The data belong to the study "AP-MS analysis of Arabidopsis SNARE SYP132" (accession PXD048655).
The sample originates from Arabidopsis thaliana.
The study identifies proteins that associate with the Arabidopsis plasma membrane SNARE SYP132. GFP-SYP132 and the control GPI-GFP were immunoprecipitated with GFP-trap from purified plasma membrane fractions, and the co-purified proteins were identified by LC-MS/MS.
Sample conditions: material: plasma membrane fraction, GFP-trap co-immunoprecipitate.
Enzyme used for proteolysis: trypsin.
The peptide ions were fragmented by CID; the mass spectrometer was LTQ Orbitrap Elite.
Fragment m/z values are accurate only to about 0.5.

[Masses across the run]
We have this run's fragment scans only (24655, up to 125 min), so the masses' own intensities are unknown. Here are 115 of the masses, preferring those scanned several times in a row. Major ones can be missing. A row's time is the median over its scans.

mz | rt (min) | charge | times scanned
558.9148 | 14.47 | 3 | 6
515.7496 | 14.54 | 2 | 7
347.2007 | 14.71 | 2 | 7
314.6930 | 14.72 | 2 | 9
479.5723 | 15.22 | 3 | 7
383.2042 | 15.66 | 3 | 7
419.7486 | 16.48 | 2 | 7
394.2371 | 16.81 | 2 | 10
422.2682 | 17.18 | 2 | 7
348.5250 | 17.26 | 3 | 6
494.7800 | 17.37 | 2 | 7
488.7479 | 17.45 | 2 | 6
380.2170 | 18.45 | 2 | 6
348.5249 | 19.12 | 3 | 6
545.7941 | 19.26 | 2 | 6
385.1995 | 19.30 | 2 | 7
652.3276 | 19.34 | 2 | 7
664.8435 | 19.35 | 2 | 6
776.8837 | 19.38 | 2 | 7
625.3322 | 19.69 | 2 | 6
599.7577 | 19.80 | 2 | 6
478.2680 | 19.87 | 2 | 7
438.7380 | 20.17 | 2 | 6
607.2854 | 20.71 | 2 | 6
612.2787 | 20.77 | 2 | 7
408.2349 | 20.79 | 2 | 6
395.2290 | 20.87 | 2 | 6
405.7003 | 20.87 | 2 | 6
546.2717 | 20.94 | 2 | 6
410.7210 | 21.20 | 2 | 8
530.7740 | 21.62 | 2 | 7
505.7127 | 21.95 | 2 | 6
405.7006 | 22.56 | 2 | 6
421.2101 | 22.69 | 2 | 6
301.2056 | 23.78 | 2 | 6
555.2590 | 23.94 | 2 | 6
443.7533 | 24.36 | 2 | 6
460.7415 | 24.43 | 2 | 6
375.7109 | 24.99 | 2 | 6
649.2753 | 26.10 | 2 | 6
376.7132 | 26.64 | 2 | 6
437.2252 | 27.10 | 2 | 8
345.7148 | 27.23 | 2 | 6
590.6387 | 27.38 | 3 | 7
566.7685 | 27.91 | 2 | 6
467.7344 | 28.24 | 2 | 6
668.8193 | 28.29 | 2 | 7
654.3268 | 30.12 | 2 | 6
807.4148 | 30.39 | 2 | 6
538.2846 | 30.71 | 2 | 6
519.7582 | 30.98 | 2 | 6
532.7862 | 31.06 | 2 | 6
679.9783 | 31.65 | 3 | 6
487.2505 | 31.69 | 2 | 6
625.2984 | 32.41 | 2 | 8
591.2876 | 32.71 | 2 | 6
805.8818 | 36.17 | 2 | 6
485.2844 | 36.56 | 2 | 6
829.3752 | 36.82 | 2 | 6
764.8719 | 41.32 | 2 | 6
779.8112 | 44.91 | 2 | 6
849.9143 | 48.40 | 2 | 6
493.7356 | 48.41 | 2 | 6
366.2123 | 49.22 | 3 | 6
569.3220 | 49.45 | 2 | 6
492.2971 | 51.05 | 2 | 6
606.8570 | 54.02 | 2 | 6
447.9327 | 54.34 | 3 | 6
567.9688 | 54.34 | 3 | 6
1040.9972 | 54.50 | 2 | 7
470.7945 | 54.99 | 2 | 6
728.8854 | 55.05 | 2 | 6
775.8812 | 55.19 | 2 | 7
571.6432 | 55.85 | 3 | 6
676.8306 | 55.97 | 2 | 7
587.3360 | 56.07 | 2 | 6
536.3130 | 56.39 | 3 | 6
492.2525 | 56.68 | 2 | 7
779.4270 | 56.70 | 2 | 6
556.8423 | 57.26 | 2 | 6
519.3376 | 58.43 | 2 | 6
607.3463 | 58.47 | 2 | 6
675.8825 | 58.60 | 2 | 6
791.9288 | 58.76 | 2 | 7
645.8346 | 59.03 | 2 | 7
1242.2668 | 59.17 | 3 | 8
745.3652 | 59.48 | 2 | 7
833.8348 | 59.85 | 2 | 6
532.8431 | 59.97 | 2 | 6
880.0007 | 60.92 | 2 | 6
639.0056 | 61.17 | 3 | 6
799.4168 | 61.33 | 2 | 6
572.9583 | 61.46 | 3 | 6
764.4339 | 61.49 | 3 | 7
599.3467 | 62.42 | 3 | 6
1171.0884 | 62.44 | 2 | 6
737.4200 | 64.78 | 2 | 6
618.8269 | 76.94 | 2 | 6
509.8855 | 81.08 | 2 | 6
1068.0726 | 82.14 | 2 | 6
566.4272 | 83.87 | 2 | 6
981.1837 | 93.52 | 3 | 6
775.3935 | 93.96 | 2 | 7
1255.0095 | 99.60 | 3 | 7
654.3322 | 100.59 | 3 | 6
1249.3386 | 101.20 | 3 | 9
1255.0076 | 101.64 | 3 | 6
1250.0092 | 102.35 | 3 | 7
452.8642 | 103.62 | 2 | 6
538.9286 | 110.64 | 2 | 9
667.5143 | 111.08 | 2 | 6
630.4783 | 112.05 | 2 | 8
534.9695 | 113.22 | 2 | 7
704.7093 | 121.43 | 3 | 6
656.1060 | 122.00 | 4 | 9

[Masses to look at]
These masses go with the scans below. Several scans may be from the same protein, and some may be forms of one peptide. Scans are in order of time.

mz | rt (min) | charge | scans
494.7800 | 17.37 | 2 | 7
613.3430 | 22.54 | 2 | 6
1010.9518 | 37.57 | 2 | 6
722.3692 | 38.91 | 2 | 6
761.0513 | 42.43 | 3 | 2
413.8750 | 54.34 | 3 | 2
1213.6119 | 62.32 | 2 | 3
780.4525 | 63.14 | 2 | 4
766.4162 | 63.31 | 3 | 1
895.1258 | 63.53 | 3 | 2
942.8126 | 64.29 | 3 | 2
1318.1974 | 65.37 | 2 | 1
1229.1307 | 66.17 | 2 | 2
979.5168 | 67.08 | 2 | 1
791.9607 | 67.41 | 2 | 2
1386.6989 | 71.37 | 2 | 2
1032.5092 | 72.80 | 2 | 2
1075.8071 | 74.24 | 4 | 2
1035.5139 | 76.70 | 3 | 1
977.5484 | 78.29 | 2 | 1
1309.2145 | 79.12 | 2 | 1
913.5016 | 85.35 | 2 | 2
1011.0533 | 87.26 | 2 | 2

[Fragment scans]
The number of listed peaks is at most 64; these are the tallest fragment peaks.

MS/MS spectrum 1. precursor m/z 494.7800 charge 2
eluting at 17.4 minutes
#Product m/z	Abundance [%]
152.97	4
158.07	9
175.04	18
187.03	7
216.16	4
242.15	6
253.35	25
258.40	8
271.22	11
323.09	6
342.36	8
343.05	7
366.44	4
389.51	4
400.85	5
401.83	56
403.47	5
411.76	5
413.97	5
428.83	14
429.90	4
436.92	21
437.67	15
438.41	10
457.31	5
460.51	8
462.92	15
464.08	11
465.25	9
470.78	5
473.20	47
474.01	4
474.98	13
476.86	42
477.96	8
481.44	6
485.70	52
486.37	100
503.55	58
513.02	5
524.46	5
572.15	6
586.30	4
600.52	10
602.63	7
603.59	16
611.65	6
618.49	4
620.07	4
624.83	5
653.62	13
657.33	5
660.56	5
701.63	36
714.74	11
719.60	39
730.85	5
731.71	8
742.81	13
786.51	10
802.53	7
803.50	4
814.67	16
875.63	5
Proposed sequence: LRTDNTIR
Conf.: 90%
Ions assigned: {"b_2-NH3": 253.35, "y_3": 389.51, "y_7(2+)": 438.41, "prec-H2O(2+)": 485.70, "y_4": 503.55, "b_5": 600.52, "y_5": 618.49, "b_6": 701.63, "y_6": 719.60, "b_7": 814.67, "y_7": 875.63}

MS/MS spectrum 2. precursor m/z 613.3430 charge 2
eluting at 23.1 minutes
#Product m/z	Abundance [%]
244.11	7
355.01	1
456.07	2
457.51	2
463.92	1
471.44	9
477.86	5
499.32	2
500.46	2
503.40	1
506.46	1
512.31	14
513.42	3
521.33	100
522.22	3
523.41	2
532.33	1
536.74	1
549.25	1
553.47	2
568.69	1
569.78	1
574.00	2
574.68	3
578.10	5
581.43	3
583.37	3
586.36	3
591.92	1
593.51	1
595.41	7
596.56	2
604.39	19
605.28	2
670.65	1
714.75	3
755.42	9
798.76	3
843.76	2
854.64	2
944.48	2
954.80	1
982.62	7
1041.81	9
Proposed sequence: ALPTEKDVQPK
Conf.: 99%
Ions assigned: {"y_2": 244.11, "y_4": 471.44, "b_5": 512.31, "b_5 13C": 513.42, "y_9(2+)": 521.33, "y_10(2+)": 578.10, "y_5": 586.36, "prec-H2O(2+)": 604.39, "b_7": 755.42, "b_9": 982.62, "y_9": 1041.81}

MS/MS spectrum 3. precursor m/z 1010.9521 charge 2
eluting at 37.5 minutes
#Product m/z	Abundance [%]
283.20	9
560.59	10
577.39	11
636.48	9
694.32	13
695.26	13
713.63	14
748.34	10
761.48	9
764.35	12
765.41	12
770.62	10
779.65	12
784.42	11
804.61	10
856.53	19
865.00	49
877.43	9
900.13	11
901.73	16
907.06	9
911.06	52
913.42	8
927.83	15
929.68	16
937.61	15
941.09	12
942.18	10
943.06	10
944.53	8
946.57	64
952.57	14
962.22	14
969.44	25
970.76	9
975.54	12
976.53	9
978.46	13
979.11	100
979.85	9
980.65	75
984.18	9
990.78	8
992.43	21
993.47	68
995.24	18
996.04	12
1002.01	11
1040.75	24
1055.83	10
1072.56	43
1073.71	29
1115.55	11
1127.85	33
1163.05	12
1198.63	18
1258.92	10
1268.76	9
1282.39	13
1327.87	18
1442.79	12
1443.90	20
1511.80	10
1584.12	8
Proposed sequence: [Gln->pyro-Glu]-QQNQGGVAM[Oxidation]GAPAFQGGM[Oxidation]TR
Conf.: 90%
Ions assigned: {"b_7": 695.26, "y_14(2+)": 713.63, "b_8-H2O": 748.34, "y_16(2+)": 770.62, "b_9": 913.42, "y_19-H2O(2+)": 946.57, "y_9": 980.65, "prec-H2O(2+)": 1002.01}

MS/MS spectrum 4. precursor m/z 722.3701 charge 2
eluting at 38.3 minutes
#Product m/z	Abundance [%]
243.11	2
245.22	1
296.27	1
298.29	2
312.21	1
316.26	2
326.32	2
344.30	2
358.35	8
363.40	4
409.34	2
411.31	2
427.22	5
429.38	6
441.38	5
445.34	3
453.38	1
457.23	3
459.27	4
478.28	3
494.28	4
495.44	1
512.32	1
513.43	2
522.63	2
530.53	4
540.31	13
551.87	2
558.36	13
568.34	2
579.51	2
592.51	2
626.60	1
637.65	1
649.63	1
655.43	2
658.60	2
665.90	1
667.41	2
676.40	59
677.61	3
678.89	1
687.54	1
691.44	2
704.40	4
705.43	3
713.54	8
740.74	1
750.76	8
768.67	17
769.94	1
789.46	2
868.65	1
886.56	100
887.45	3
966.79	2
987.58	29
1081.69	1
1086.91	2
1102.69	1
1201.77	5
Proposed sequence: IEDVTPIPTDSTR
Conf.: 99%
Ions assigned: {"b_2": 243.11, "b_3": 358.35, "y_3": 363.40, "a_4": 429.38, "b_4": 457.23, "y_4": 478.28, "y_9(2+)": 494.28, "a_5": 530.53, "b_5-H2O": 540.31, "b_5": 558.36, "y_5": 579.51, "y_6": 676.40, "prec-H2O(2+)": 713.54, "b_7": 768.67, "y_8": 886.56, "y_8 13C": 887.45, "b_9": 966.79, "y_9": 987.58, "y_11": 1201.77}

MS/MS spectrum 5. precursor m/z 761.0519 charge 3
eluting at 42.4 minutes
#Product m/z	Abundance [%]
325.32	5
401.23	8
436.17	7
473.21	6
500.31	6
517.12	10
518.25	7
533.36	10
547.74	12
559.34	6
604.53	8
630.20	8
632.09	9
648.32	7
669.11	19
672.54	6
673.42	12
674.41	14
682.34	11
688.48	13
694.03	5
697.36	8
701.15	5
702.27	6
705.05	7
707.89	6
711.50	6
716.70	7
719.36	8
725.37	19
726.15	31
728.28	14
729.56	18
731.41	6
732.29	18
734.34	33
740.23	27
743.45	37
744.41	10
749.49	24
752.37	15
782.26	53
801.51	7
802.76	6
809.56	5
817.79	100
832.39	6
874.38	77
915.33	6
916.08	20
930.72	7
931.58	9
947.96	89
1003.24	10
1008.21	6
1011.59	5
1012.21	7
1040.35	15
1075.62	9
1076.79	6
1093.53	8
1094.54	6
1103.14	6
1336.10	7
Proposed sequence: SN[Deamidated]GQM[Oxidation]LAINEIYEKNPTTIK
Conf.: 80%
Other candidates: SNGQ[Deamidated]M[Oxidation]LAINEIYEKNPTTIK (10%)
Ions assigned under the best match: {"y_7(2+)": 401.23, "b_5-H2O": 517.12, "y_5": 559.34, "b_6-H2O": 630.20, "y_16(3+)": 632.09, "b_6": 648.32, "y_6": 673.42, "b_7-NH3": 702.27, "b_7": 719.36, "y_12(2+)": 725.37, "y_13(2+)": 782.26, "y_7": 801.51, "y_14(2+)": 817.79, "b_8": 832.39, "y_15(2+)": 874.38, "y_8": 930.72, "y_16(2+)": 947.96, "y_18(2+)": 1040.35, "b_10 or y_9-H2O": 1075.62, "y_9": 1093.53, "y_9 13C": 1094.54}

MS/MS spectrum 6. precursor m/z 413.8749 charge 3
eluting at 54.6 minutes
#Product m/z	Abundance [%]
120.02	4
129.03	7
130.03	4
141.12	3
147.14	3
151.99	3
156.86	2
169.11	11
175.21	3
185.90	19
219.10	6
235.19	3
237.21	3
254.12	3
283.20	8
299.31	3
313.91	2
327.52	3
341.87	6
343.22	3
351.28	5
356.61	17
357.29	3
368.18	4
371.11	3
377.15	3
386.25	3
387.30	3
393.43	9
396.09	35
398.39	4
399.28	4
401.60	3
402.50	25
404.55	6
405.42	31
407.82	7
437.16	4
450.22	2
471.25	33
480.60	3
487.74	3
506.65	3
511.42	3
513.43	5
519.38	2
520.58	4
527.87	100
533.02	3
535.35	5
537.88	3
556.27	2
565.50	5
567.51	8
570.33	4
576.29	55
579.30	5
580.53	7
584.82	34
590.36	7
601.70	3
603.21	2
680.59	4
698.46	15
Proposed sequence: ANLNDFDRFK
Conf.: 99%
Ions assigned: {"immonium F": 120.02, "b_2-NH3": 169.11, "b_2": 185.90, "y_4(2+)": 283.20, "y_5(2+)": 356.61, "b_7(2+) or b_4-NH3": 396.09, "y_3": 450.22, "y_7(2+)": 471.25, "y_8(2+)": 527.87, "y_9(2+)": 584.82}

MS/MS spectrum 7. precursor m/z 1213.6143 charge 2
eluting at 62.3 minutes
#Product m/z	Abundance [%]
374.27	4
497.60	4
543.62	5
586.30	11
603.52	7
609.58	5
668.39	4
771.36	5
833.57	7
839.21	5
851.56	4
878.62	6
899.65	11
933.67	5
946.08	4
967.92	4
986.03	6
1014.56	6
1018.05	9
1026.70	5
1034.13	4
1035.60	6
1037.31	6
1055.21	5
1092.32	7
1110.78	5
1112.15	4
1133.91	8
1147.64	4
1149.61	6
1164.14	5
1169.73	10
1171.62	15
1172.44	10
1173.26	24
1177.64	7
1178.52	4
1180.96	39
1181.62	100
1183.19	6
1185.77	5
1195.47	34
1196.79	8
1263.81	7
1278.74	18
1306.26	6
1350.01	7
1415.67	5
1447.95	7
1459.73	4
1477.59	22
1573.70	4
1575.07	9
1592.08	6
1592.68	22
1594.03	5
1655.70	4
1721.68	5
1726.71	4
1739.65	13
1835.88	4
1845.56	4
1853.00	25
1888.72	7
Proposed sequence: VNNM[Oxidation]VLFDQATYDKLLTEAPK
Conf.: 99%
Ions assigned: {"y_7": 771.36, "y_8": 899.65, "y_9": 1014.56, "y_20(2+)": 1164.14, "y_10": 1177.64, "y_10 13C": 1178.52, "y_11": 1278.74, "y_13-H2O": 1459.73, "y_13": 1477.59, "y_14": 1592.68, "b_14": 1655.70, "y_15": 1739.65, "y_16-NH3": 1835.88, "y_16": 1853.00}

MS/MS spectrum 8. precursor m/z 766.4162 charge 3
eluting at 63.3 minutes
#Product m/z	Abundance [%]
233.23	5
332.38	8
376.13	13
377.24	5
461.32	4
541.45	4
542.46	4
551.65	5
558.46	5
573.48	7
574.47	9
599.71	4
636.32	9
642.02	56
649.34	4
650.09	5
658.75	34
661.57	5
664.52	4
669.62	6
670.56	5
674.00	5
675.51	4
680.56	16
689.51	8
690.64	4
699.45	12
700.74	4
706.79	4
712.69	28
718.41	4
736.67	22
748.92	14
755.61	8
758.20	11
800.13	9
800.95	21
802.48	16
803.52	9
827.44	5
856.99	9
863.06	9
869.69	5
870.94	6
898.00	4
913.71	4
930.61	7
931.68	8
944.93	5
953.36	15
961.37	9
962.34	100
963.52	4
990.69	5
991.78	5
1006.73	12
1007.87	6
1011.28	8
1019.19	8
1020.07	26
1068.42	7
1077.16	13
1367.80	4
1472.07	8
Proposed sequence: YPDPLIKPNDTIKLDLEANK
Conf.: 99%
Ions assigned: {"a_2": 233.23, "y_3": 332.38, "b_3": 376.13, "y_4": 461.32, "y_5": 574.47, "b_12-H2O(2+)": 675.51, "y_6": 689.51, "y_6 13C": 690.64, "b_6": 699.45, "y_14(2+)": 800.13, "y_7": 802.48, "y_7 13C": 803.52, "b_7": 827.44, "y_8": 930.61, "y_17(2+)": 961.37, "y_18(2+) or b_18(2+)": 1019.19, "b_12": 1367.80}

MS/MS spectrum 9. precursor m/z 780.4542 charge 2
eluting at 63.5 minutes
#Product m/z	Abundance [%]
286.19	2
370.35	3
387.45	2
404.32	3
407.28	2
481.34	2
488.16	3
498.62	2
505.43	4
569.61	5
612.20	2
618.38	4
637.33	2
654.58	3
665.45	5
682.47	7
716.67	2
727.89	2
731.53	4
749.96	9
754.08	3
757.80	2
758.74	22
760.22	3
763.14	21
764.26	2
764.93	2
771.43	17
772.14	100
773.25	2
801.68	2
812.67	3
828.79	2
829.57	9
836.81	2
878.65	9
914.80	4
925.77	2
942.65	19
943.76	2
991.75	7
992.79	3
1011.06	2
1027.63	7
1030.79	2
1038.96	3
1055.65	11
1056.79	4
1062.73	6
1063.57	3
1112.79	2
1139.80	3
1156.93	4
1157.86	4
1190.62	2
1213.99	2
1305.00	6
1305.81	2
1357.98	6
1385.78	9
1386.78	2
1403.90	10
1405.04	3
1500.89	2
Proposed sequence: RVNQAIFLLTTGAR
Conf.: 50%
Other candidates: RVNQAIFLITTGAR (50%)
Ions assigned under the best match: {"y_3-NH3": 286.19, "b_3": 370.35, "y_4": 404.32, "b_4-NH3": 481.34, "y_5": 505.43, "y_6": 618.38, "a_6": 654.58, "b_6-NH3": 665.45, "b_6": 682.47, "y_7": 731.53, "prec-H2O(2+)": 771.43, "b_7-NH3": 812.67, "b_7": 829.57, "y_8": 878.65, "b_8": 942.65, "b_8 13C": 943.76, "y_9": 991.75, "y_9 13C": 992.79, "b_9": 1055.65, "b_9 13C": 1056.79, "y_10": 1062.73, "y_10 13C": 1063.57, "b_10-NH3": 1139.80, "b_10": 1156.93, "b_10 13C": 1157.86, "y_12": 1305.00, "y_12 13C": 1305.81, "a_13": 1357.98, "b_13": 1385.78, "y_13": 1403.90, "y_13 13C": 1405.04}

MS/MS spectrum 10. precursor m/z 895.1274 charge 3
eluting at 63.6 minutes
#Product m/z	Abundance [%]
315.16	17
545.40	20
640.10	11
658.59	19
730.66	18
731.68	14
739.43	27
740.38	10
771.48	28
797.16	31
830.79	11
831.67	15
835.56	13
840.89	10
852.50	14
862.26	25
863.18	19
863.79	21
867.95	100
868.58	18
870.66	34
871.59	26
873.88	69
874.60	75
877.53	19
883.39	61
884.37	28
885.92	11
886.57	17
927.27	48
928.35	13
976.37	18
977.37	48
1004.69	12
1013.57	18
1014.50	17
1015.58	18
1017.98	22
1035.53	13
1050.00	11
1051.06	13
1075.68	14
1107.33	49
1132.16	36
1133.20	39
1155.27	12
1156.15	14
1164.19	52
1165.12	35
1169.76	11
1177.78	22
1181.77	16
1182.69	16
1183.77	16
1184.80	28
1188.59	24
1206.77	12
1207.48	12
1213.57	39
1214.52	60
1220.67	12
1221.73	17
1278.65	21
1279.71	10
Compared with scan 7, the neutral mass is about 257.15 Da heavier. The peaks in common include scan 7's y_7, y_10, y_11 and y_20(2+).
Proposed sequence: EKVNNM[Oxidation]VLFDQATYDKLLTEAPK
Conf.: 99%
Ions assigned: {"y_3": 315.16, "y_5": 545.40, "y_11(2+)": 640.10, "y_13(2+)": 739.43, "y_7": 771.48, "y_14(2+)": 797.16, "b_14(2+)": 835.56, "y_15(2+)": 870.66, "y_16(2+)": 927.27, "b_17-H2O(2+)": 1004.69, "b_17(2+)": 1013.57, "y_18(2+)": 1050.00, "y_19(2+)": 1107.33, "y_20(2+)": 1164.19, "y_10": 1177.78, "b_10-H2O": 1188.59, "b_10": 1206.77, "y_21(2+)": 1213.57, "b_21(2+)": 1220.67, "y_11": 1278.65, "y_11 13C": 1279.71}

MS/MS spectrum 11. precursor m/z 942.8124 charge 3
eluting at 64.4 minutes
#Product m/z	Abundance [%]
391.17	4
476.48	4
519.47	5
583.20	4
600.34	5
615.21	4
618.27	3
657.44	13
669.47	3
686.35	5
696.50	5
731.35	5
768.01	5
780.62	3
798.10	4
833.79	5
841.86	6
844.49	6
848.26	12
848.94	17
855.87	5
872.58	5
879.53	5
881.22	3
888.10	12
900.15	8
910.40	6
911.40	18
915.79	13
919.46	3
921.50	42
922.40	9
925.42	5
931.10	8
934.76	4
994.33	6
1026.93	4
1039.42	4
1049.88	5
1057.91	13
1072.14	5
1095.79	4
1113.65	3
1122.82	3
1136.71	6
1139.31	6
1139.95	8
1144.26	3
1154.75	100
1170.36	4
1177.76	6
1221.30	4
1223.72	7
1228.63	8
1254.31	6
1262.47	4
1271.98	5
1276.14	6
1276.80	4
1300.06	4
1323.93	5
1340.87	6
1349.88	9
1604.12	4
Proposed sequence: KGVSFTIDC[Carbamidomethyl]SKPVDDKIM[Oxidation]EIASLEK
Conf.: 99%
Ions assigned: {"y_4": 476.48, "b_5": 519.47, "b_14(2+)": 768.01, "y_22(3+) or b_8": 848.26, "y_24(3+)": 900.15, "y_20(2+)": 1154.75, "y_10": 1177.76, "b_11": 1223.72, "y_22(2+)": 1271.98, "b_23(2+)": 1276.14, "y_24(2+)": 1349.88}

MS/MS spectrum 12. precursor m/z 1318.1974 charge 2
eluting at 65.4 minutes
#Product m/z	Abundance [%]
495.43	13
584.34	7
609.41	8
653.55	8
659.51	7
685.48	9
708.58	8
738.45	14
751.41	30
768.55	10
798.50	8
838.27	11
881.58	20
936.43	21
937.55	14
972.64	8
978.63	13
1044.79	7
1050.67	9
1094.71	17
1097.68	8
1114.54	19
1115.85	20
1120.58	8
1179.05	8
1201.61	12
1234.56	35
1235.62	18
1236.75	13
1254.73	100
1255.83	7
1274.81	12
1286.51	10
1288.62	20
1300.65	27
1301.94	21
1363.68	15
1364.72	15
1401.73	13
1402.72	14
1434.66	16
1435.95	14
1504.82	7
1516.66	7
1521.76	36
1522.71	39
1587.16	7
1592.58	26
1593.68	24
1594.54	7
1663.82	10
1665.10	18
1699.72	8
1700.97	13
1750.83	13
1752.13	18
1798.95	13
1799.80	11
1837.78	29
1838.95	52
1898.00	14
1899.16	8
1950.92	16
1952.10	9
Proposed sequence: KLAISTALSSAASAEGGAIVVEEFGEK
Conf.: 99%
Ions assigned: {"b_5-H2O": 495.43, "y_5": 609.41, "b_7": 685.48, "y_6": 738.45, "b_8": 798.50, "y_8": 936.43, "y_8 13C": 937.55, "b_10": 972.64, "b_12-NH3": 1097.68, "b_12": 1114.54, "y_10": 1120.58, "b_13": 1201.61, "y_12": 1234.56, "y_12 13C": 1235.62, "y_13": 1363.68, "y_13 13C": 1364.72, "b_15": 1401.73, "y_14": 1434.66, "y_15-NH3": 1504.82, "y_15": 1521.76, "y_15 13C": 1522.71, "y_16": 1592.58, "y_16 13C": 1593.68, "y_17": 1663.82, "b_19": 1699.72, "y_18": 1750.83, "b_20": 1798.95, "b_20 13C": 1799.80, "y_19": 1837.78, "b_21": 1898.00, "b_21 13C": 1899.16, "y_20": 1950.92, "y_20 13C": 1952.10}

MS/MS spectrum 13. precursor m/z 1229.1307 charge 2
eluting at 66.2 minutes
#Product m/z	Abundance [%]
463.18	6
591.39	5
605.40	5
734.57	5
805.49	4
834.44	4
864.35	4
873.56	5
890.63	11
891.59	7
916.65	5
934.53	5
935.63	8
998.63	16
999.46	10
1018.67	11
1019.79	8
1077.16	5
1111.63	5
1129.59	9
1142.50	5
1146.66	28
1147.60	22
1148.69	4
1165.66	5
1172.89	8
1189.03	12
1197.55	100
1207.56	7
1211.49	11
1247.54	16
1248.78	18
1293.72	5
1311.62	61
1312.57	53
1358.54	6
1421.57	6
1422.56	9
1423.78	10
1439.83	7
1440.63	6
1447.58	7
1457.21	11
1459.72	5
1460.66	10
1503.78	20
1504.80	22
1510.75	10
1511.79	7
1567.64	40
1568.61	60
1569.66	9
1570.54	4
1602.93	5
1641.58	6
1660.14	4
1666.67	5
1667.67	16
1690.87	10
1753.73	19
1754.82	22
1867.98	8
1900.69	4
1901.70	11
Proposed sequence: IKYWLSVGAQPTDTVESM[Oxidation]LFR
Conf.: 99%
Ions assigned: {"b_4": 591.39, "b_7-NH3": 873.56, "b_7": 890.63, "b_7 13C": 891.59, "y_8": 998.63, "y_8 13C": 999.46, "b_9": 1018.67, "b_9 13C": 1019.79, "b_10-NH3": 1129.59, "b_10": 1146.66, "b_10 13C": 1147.60, "y_20(2+)": 1172.89, "y_10-NH3": 1197.55, "y_11-H2O": 1293.72, "y_11": 1311.62, "y_11 13C": 1312.57, "y_12-H2O": 1421.57, "y_12-NH3": 1422.56, "y_12": 1439.83, "y_12 13C": 1440.63, "b_13": 1459.72, "y_13": 1510.75, "y_13 13C": 1511.79, "y_14": 1567.64, "b_15": 1660.14, "y_15": 1666.67, "y_16": 1753.73, "y_16 13C": 1754.82}

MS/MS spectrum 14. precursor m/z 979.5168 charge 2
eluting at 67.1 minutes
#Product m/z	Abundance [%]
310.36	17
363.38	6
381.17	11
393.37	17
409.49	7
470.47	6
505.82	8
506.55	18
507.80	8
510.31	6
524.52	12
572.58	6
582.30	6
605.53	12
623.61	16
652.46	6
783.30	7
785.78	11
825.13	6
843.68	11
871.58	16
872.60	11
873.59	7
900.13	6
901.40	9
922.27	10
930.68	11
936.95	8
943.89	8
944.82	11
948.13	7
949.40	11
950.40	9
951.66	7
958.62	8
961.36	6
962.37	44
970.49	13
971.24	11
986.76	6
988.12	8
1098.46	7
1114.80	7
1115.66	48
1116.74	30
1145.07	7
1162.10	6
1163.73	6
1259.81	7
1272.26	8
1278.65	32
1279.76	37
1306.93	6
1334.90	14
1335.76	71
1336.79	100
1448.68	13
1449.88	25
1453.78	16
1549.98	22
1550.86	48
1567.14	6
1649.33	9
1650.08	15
Proposed sequence: VPLVTLGYEN[Deamidated]SYDIFVK
Conf.: 85%
Ions assigned: {"b_3": 310.36, "y_3": 393.37, "b_4": 409.49, "y_4": 506.55, "b_5": 510.31, "b_6-H2O": 605.53, "b_6": 623.61, "a_7": 652.46, "y_14(2+)": 825.13, "b_8": 843.68, "y_7": 871.58, "y_7 13C": 872.60, "prec-H2O(2+)": 970.49, "y_8": 986.76, "y_9": 1115.66, "y_9 13C": 1116.74, "y_10": 1278.65, "y_11": 1335.76, "y_12": 1448.68, "y_13": 1549.98}

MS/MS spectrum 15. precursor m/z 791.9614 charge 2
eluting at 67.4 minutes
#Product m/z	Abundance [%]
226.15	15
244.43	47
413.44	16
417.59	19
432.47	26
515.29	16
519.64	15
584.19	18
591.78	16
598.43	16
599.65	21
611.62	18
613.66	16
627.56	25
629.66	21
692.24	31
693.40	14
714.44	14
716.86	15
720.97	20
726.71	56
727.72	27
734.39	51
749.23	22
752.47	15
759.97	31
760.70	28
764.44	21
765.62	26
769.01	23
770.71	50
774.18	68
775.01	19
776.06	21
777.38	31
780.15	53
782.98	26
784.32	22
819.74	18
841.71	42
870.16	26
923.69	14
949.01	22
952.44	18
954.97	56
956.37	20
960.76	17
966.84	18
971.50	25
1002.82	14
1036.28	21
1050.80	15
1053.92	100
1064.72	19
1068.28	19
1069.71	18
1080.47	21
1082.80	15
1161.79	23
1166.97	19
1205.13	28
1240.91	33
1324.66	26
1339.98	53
Proposed sequence: SLTDIVIDINRVPK
Conf.: 99%
Ions assigned: {"y_2": 244.43, "y_10(2+)": 584.19, "b_6-H2O": 611.62, "y_5": 613.66, "b_6": 629.66, "y_12(2+)": 692.24, "y_6": 726.71, "y_6 13C": 727.72, "y_7": 841.71, "y_8": 954.97, "y_9": 1053.92, "y_10": 1166.97, "b_11": 1240.91, "b_12": 1339.98}

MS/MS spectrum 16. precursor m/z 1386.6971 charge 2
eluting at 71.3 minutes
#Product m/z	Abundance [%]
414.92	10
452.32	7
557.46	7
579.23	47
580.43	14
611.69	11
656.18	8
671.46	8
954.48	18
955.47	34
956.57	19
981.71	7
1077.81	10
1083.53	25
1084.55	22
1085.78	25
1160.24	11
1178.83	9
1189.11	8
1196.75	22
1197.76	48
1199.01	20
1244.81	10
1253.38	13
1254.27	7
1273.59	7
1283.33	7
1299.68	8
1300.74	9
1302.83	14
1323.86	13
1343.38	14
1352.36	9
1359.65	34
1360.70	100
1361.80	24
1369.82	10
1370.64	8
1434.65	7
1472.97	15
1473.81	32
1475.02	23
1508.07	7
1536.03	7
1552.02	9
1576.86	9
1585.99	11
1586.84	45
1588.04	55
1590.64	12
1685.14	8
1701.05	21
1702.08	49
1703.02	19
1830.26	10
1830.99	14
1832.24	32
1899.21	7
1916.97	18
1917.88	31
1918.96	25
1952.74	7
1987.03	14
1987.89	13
Proposed sequence: AVVGEEALSSEDLLYLEFLDKFER
Conf.: 99%
Ions assigned: {"a_6": 557.46, "y_4": 579.23, "y_4 13C": 580.43, "b_7": 656.18, "y_7": 954.48, "y_8": 1083.53, "y_8 13C": 1084.55, "y_18-H2O(2+)": 1085.78, "y_9": 1196.75, "b_23(2+)": 1299.68, "b_13": 1300.74, "y_10": 1359.65, "y_11": 1472.97, "b_15": 1576.86, "y_12": 1585.99, "y_13": 1701.05, "y_15": 1916.97, "y_16-NH3": 1987.03, "y_16-NH3 13C": 1987.89}

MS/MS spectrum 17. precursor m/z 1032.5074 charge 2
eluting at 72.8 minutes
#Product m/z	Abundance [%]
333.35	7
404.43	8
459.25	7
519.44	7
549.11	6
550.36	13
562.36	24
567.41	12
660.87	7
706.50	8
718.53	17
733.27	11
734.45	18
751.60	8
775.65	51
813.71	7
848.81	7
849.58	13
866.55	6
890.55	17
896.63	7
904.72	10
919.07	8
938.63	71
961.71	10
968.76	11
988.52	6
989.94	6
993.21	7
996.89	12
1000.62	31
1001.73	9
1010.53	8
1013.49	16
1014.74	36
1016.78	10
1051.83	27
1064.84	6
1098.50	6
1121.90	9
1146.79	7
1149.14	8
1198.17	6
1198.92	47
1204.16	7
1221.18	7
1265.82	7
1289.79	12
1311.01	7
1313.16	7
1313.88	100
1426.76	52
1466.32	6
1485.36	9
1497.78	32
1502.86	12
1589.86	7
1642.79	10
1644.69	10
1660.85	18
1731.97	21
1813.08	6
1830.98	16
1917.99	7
Proposed sequence: GFTNFALDFLM[Dioxidation]GGVSAAVSK
Conf.: 90%
Ions assigned: {"y_3": 333.35, "y_4": 404.43, "b_5-NH3": 550.36, "y_6": 562.36, "b_5": 567.41, "y_8": 718.53, "b_7-H2O": 733.27, "b_7-NH3": 734.45, "b_7": 751.60, "y_9": 775.65, "b_8-NH3": 849.58, "b_8": 866.55, "y_10": 938.63, "b_9": 1013.49, "y_11": 1051.83, "y_12": 1198.92, "b_11": 1289.79, "y_13": 1313.88, "y_14": 1426.76, "y_15": 1497.78, "b_14": 1502.86, "b_15": 1589.86, "b_16-H2O": 1642.79, "y_16": 1644.69, "b_16": 1660.85, "b_17": 1731.97, "b_18-H2O": 1813.08, "b_18": 1830.98, "b_19": 1917.99}

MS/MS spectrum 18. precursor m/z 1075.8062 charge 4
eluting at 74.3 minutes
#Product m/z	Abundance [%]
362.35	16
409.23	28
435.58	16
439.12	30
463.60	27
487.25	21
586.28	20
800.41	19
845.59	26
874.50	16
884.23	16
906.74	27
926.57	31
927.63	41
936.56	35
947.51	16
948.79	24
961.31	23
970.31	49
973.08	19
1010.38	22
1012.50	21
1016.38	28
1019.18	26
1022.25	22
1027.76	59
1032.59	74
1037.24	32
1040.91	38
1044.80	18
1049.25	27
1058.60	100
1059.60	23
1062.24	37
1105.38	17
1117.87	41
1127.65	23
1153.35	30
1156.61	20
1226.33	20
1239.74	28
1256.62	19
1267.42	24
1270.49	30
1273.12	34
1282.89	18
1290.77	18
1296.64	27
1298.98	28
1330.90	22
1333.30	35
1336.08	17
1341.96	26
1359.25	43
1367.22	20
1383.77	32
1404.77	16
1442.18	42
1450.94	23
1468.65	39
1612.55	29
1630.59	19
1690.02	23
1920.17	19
Proposed sequence: no peptide assigned

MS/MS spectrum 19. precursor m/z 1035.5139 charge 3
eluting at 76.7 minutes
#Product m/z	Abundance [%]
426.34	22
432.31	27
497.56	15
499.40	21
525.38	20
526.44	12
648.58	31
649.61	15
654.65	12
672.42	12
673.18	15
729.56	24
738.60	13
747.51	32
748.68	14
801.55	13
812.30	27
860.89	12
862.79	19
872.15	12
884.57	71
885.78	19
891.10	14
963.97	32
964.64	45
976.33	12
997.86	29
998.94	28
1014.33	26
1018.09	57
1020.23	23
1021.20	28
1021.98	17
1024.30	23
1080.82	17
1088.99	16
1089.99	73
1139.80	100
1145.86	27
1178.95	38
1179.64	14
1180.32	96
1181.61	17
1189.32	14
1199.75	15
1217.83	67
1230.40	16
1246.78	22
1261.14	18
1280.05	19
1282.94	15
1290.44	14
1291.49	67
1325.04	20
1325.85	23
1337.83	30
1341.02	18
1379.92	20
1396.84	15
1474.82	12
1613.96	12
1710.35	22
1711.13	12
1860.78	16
Proposed sequence: EGEQ[Ammonia-loss]VFGVVHIFASFNDTFIHVTDLSGR
Conf.: 25%
Ions assigned: {"y_4": 432.31, "y_9(2+)": 499.40, "y_6": 648.58, "y_6 13C": 649.61, "y_7-H2O": 729.56, "y_7": 747.51, "y_7 13C": 748.68, "a_8": 801.55, "y_23(3+)": 860.89, "y_8": 884.57, "y_17(2+)": 963.97, "y_9": 997.86, "b_11": 1178.95, "b_23(2+)": 1280.05, "y_23(2+)": 1290.44, "b_12": 1325.85, "b_13-NH3": 1379.92, "b_13": 1396.84, "y_13": 1474.82}

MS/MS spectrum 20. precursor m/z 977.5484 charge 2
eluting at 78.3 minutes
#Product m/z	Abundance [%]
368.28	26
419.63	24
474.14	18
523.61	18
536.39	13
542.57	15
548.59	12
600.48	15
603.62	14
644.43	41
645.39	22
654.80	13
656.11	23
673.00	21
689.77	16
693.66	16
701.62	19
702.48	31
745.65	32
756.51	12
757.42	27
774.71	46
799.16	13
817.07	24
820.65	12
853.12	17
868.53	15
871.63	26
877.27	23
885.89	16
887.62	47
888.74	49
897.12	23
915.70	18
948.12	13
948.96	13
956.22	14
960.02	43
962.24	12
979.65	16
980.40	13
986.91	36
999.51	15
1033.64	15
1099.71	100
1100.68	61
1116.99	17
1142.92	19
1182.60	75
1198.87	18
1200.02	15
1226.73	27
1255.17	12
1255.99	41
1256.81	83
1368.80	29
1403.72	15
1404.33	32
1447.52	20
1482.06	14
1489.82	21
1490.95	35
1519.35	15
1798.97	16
Proposed sequence: SDVYSFGVLVLEIISGKK
Conf.: 50%
Other candidates: SDVYSFGVLVLEILSGKK (50%)
Ions assigned under the best match: {"y_4": 419.63, "y_14(2+)": 745.65, "b_7": 756.51, "y_7": 774.71, "y_8": 887.62, "y_9": 986.91, "y_10": 1099.71, "y_10 13C": 1100.68, "y_11": 1198.87, "y_11 13C": 1200.02, "y_12": 1255.99}

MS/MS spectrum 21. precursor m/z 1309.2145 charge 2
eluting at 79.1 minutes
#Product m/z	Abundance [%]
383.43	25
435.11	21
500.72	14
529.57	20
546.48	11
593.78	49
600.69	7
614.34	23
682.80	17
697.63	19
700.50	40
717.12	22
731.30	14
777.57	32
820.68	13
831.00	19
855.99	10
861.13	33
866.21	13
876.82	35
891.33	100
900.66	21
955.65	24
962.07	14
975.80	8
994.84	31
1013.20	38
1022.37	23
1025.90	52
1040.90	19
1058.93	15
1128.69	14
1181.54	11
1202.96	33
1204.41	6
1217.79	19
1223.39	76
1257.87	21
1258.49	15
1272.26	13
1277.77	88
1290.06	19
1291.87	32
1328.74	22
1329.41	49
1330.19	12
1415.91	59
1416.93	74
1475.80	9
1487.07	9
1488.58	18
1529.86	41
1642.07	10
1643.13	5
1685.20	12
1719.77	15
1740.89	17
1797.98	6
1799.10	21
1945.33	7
Proposed sequence: LM[Oxidation]TDVPFGVLLSGGLDSSLVAAVALR
Conf.: 90%
Ions assigned: {"y_5": 529.57, "y_6": 600.69, "b_7": 820.68, "y_23(2+)": 1128.69, "b_11": 1202.96, "y_14 or b_13-H2O": 1328.74, "y_15": 1415.91, "y_17": 1642.07, "y_17 13C": 1643.13, "y_18": 1740.89, "y_19": 1797.98, "y_20": 1945.33}

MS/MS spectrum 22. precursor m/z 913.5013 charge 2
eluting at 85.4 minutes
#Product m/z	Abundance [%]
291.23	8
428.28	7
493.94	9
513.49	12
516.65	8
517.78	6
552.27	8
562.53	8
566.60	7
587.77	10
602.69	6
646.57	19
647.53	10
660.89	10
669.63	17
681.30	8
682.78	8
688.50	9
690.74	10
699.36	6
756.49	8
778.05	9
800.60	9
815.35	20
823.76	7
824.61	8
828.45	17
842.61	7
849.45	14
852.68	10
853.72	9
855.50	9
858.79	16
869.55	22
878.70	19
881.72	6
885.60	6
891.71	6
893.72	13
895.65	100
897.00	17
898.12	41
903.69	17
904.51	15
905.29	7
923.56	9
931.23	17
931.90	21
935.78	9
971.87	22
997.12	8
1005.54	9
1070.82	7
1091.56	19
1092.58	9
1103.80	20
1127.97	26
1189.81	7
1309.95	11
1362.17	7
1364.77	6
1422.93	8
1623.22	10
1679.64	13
Proposed sequence: SDVYSFGVLVLEIISGK
Conf.: 50%
Other candidates: SDVYSFGVLVLEILSGK (50%)
Ions assigned under the best match: {"y_6": 646.57, "y_6 13C": 647.53, "b_7": 756.49, "b_8": 855.50, "y_8": 858.79, "y_9": 971.87, "y_10": 1070.82, "y_11": 1127.97, "b_12": 1309.95, "y_13": 1362.17, "b_13": 1422.93, "b_15": 1623.22}

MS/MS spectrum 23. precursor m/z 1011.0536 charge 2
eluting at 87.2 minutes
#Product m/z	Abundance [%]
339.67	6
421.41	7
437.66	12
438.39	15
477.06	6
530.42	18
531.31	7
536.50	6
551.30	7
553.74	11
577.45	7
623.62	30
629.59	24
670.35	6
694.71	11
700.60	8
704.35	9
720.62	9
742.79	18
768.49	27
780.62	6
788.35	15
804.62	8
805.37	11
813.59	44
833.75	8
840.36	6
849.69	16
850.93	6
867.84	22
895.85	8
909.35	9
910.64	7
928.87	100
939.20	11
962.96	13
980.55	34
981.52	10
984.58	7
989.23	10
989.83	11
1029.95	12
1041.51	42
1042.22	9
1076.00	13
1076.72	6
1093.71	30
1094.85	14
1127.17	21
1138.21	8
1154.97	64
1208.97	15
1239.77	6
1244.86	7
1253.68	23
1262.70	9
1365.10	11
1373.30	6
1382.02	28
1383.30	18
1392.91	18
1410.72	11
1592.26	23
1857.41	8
Proposed sequence: SDLNPIQVIIDAIVNSGPR
Conf.: 99%
Ions assigned: {"y_5": 530.42, "y_5 13C": 531.31, "b_6-NH3": 623.62, "y_6": 629.59, "y_7": 742.79, "b_7": 768.49, "y_8": 813.59, "b_8-H2O": 849.69, "b_8": 867.84, "y_9-H2O": 910.64, "y_9": 928.87, "b_9": 980.55, "b_9 13C": 981.52, "y_10": 1041.51, "b_10-NH3": 1076.72, "b_10": 1093.71, "b_10 13C": 1094.85, "y_11": 1154.97, "b_11": 1208.97, "y_12": 1253.68, "b_12-NH3": 1262.70, "y_13": 1382.02, "b_13": 1392.91, "y_15": 1592.26}

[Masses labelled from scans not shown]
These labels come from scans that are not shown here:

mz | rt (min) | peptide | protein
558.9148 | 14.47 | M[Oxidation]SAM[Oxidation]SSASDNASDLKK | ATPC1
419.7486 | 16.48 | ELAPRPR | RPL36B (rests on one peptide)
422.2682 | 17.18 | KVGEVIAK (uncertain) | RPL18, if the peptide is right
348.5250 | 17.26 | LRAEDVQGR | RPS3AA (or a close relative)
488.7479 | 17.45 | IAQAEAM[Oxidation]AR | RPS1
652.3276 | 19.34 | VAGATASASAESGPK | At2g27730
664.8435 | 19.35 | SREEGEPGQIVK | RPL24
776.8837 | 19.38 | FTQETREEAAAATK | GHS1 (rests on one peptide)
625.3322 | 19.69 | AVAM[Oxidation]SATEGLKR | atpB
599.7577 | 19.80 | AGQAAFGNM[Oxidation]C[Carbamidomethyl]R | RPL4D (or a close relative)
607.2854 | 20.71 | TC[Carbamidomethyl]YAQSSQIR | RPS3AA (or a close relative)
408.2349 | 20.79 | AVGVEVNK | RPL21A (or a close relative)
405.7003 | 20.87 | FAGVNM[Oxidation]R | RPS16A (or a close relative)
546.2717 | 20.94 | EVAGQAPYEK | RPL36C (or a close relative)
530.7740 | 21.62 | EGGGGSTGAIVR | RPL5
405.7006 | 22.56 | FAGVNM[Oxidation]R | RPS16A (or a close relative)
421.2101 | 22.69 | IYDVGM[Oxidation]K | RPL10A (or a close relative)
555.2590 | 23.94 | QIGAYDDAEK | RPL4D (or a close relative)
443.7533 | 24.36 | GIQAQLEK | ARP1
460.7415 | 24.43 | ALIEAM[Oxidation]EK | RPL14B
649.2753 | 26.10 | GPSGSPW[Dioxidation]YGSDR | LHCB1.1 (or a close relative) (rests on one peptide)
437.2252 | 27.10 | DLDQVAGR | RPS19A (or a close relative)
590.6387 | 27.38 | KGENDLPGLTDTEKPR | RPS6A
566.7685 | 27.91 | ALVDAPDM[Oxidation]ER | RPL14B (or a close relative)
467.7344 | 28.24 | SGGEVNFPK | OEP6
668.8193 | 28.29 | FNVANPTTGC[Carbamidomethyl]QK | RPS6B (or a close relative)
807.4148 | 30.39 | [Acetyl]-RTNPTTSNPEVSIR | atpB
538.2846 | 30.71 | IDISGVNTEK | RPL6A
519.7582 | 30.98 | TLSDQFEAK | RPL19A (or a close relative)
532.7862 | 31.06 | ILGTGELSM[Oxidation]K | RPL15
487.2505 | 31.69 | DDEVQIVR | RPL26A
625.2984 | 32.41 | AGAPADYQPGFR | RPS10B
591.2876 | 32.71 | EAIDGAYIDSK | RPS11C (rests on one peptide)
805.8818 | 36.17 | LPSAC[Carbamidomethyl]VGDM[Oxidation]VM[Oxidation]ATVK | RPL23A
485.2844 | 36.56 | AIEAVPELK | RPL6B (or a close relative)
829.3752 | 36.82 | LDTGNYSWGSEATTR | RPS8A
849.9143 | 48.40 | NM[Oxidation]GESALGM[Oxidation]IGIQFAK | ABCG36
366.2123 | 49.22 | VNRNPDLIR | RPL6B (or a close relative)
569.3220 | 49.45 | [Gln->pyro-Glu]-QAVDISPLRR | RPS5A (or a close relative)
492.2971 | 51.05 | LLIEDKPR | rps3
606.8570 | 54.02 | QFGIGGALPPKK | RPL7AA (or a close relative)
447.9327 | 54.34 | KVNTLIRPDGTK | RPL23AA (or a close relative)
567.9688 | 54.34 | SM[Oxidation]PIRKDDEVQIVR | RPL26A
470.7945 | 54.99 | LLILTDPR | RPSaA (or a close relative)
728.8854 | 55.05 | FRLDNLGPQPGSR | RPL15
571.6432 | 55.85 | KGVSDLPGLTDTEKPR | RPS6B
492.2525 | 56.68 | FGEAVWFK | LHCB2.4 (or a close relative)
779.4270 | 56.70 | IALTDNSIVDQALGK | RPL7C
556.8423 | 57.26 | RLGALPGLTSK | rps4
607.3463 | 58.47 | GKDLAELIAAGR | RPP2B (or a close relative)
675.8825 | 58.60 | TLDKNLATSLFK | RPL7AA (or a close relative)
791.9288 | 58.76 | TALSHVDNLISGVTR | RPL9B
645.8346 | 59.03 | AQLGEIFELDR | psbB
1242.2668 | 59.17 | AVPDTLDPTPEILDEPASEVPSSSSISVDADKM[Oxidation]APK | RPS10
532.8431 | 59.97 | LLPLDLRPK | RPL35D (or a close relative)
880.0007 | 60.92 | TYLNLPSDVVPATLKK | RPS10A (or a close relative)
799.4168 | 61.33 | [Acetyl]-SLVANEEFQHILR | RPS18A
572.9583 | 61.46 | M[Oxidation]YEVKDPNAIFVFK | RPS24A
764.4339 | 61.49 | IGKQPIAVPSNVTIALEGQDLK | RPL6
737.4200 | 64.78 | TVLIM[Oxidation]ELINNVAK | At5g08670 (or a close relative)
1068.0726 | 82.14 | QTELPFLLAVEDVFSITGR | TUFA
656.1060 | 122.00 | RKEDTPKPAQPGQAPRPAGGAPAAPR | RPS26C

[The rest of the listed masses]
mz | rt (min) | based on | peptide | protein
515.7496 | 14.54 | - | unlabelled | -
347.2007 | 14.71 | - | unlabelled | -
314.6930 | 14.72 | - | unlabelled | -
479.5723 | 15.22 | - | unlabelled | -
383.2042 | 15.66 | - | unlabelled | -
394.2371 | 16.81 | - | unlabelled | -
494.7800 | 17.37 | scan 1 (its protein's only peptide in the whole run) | LRTDNTIR | RPL39A (rests on one peptide)
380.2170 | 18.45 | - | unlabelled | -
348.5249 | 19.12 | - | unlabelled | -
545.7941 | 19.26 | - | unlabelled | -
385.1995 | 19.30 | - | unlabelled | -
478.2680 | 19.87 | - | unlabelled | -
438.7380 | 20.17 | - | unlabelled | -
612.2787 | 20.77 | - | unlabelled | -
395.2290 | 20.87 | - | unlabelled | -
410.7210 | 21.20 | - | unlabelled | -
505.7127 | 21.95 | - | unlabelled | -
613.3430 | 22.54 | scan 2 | ALPTEKDVQPK | RPL18AB
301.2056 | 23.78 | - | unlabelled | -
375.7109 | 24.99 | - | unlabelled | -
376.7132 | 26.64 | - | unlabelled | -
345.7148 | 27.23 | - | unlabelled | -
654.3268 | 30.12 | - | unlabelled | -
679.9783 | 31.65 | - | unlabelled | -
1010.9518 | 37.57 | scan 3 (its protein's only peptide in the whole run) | [Gln->pyro-Glu]-QQNQGGVAM[Oxidation]GAPAFQGGM[Oxidation]TR | PCR1 (rests on one peptide)
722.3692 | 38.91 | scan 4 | IEDVTPIPTDSTR | RPS14A (or a close relative)
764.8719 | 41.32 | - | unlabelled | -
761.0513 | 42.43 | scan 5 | SN[Deamidated]GQM[Oxidation]LAINEIYEKNPTTIK (site uncertain) | RPL18AB
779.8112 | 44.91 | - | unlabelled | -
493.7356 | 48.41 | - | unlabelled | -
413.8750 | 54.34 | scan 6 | ANLNDFDRFK | RPL14B
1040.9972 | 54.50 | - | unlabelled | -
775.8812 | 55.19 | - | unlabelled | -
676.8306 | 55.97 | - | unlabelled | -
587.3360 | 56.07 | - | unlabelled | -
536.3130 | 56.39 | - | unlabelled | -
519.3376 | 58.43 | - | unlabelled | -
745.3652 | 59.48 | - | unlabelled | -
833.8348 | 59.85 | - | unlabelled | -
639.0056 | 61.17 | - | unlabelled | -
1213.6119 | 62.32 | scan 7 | VNNM[Oxidation]VLFDQATYDKLLTEAPK | RPS25E
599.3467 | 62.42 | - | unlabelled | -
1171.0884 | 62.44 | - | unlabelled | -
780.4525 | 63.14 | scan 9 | RVNQAIFLLTTGAR (I or L uncertain) | RPS5A (or a close relative)
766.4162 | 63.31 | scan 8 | YPDPLIKPNDTIKLDLEANK | RPS4D
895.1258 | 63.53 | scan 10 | EKVNNM[Oxidation]VLFDQATYDKLLTEAPK | RPS25E
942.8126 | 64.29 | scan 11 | KGVSFTIDC[Carbamidomethyl]SKPVDDKIM[Oxidation]EIASLEK | RPL22B (or a close relative)
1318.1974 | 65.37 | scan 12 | KLAISTALSSAASAEGGAIVVEEFGEK | RPL4
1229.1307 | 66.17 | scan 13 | IKYWLSVGAQPTDTVESM[Oxidation]LFR | RPS16-1
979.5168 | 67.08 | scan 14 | VPLVTLGYEN[Deamidated]SYDIFVK | RPS9
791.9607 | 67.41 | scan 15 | SLTDIVIDINRVPK | RPL14B (or a close relative)
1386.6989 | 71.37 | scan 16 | AVVGEEALSSEDLLYLEFLDKFER | VHA-B3 (or a close relative)
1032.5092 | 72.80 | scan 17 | GFTNFALDFLM[Dioxidation]GGVSAAVSK | AAC1
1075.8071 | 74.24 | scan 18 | unlabelled | -
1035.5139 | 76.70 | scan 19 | EGEQ[Ammonia-loss]VFGVVHIFASFNDTFIHVTDLSGR (only a guess) | RPS14A (or a close relative), if the peptide is right
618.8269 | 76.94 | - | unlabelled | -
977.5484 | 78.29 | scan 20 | SDVYSFGVLVLEIISGKK (I or L uncertain) | hypothetical protein (A0A7G2F1S3) (or a close relative)
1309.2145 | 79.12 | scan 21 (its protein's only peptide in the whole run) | LM[Oxidation]TDVPFGVLLSGGLDSSLVAAVALR | ASN2 (rests on one peptide)
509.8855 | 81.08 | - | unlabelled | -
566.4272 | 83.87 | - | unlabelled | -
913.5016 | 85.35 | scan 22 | SDVYSFGVLVLEIISGK (I or L uncertain) | hypothetical protein (A0A7G2F1S3) (or a close relative)
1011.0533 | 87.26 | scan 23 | SDLNPIQVIIDAIVNSGPR | RPS5A (or a close relative)
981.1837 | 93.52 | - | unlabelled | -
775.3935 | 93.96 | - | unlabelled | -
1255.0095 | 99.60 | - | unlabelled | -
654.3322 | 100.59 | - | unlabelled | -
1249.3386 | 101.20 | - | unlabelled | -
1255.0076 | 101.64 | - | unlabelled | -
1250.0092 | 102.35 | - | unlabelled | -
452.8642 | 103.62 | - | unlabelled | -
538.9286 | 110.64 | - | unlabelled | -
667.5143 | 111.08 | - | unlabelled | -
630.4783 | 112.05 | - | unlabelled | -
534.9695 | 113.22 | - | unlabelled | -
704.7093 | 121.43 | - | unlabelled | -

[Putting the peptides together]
- Scans 2 and 5: 2 peptides of Large ribosomal subunit protein eL20y (RPL18AB, P51418). These scans cover residues 15-25 and 56-75 of its 178 residues.
- Scans 6 and 15: 2 peptides of Large ribosomal subunit protein eL14y (RPL14B, Q9T043). These scans cover residues 54-67 and 100-109 of its 134 residues. 1 of the peptides could also come from a close relative.
- Scans 7 and 10: 2 peptides of Small ribosomal subunit protein eS25w (RPS25E, Q9T029). These scans cover residues 35-57 of its 108 residues.
- Scans 9 and 23: 2 peptides of Small ribosomal subunit protein uS7z (RPS5A, Q9ZUT9). These scans cover residues 107-125 and 149-162 of its 207 residues. Each could also come from a close relative.
- Scans 20 and 22: 2 peptides of hypothetical protein (AT9943_LOCUS16427, A0A7G2F1S3). These scans cover residues 1288-1305 of its 1395 residues. Each could also come from a close relative.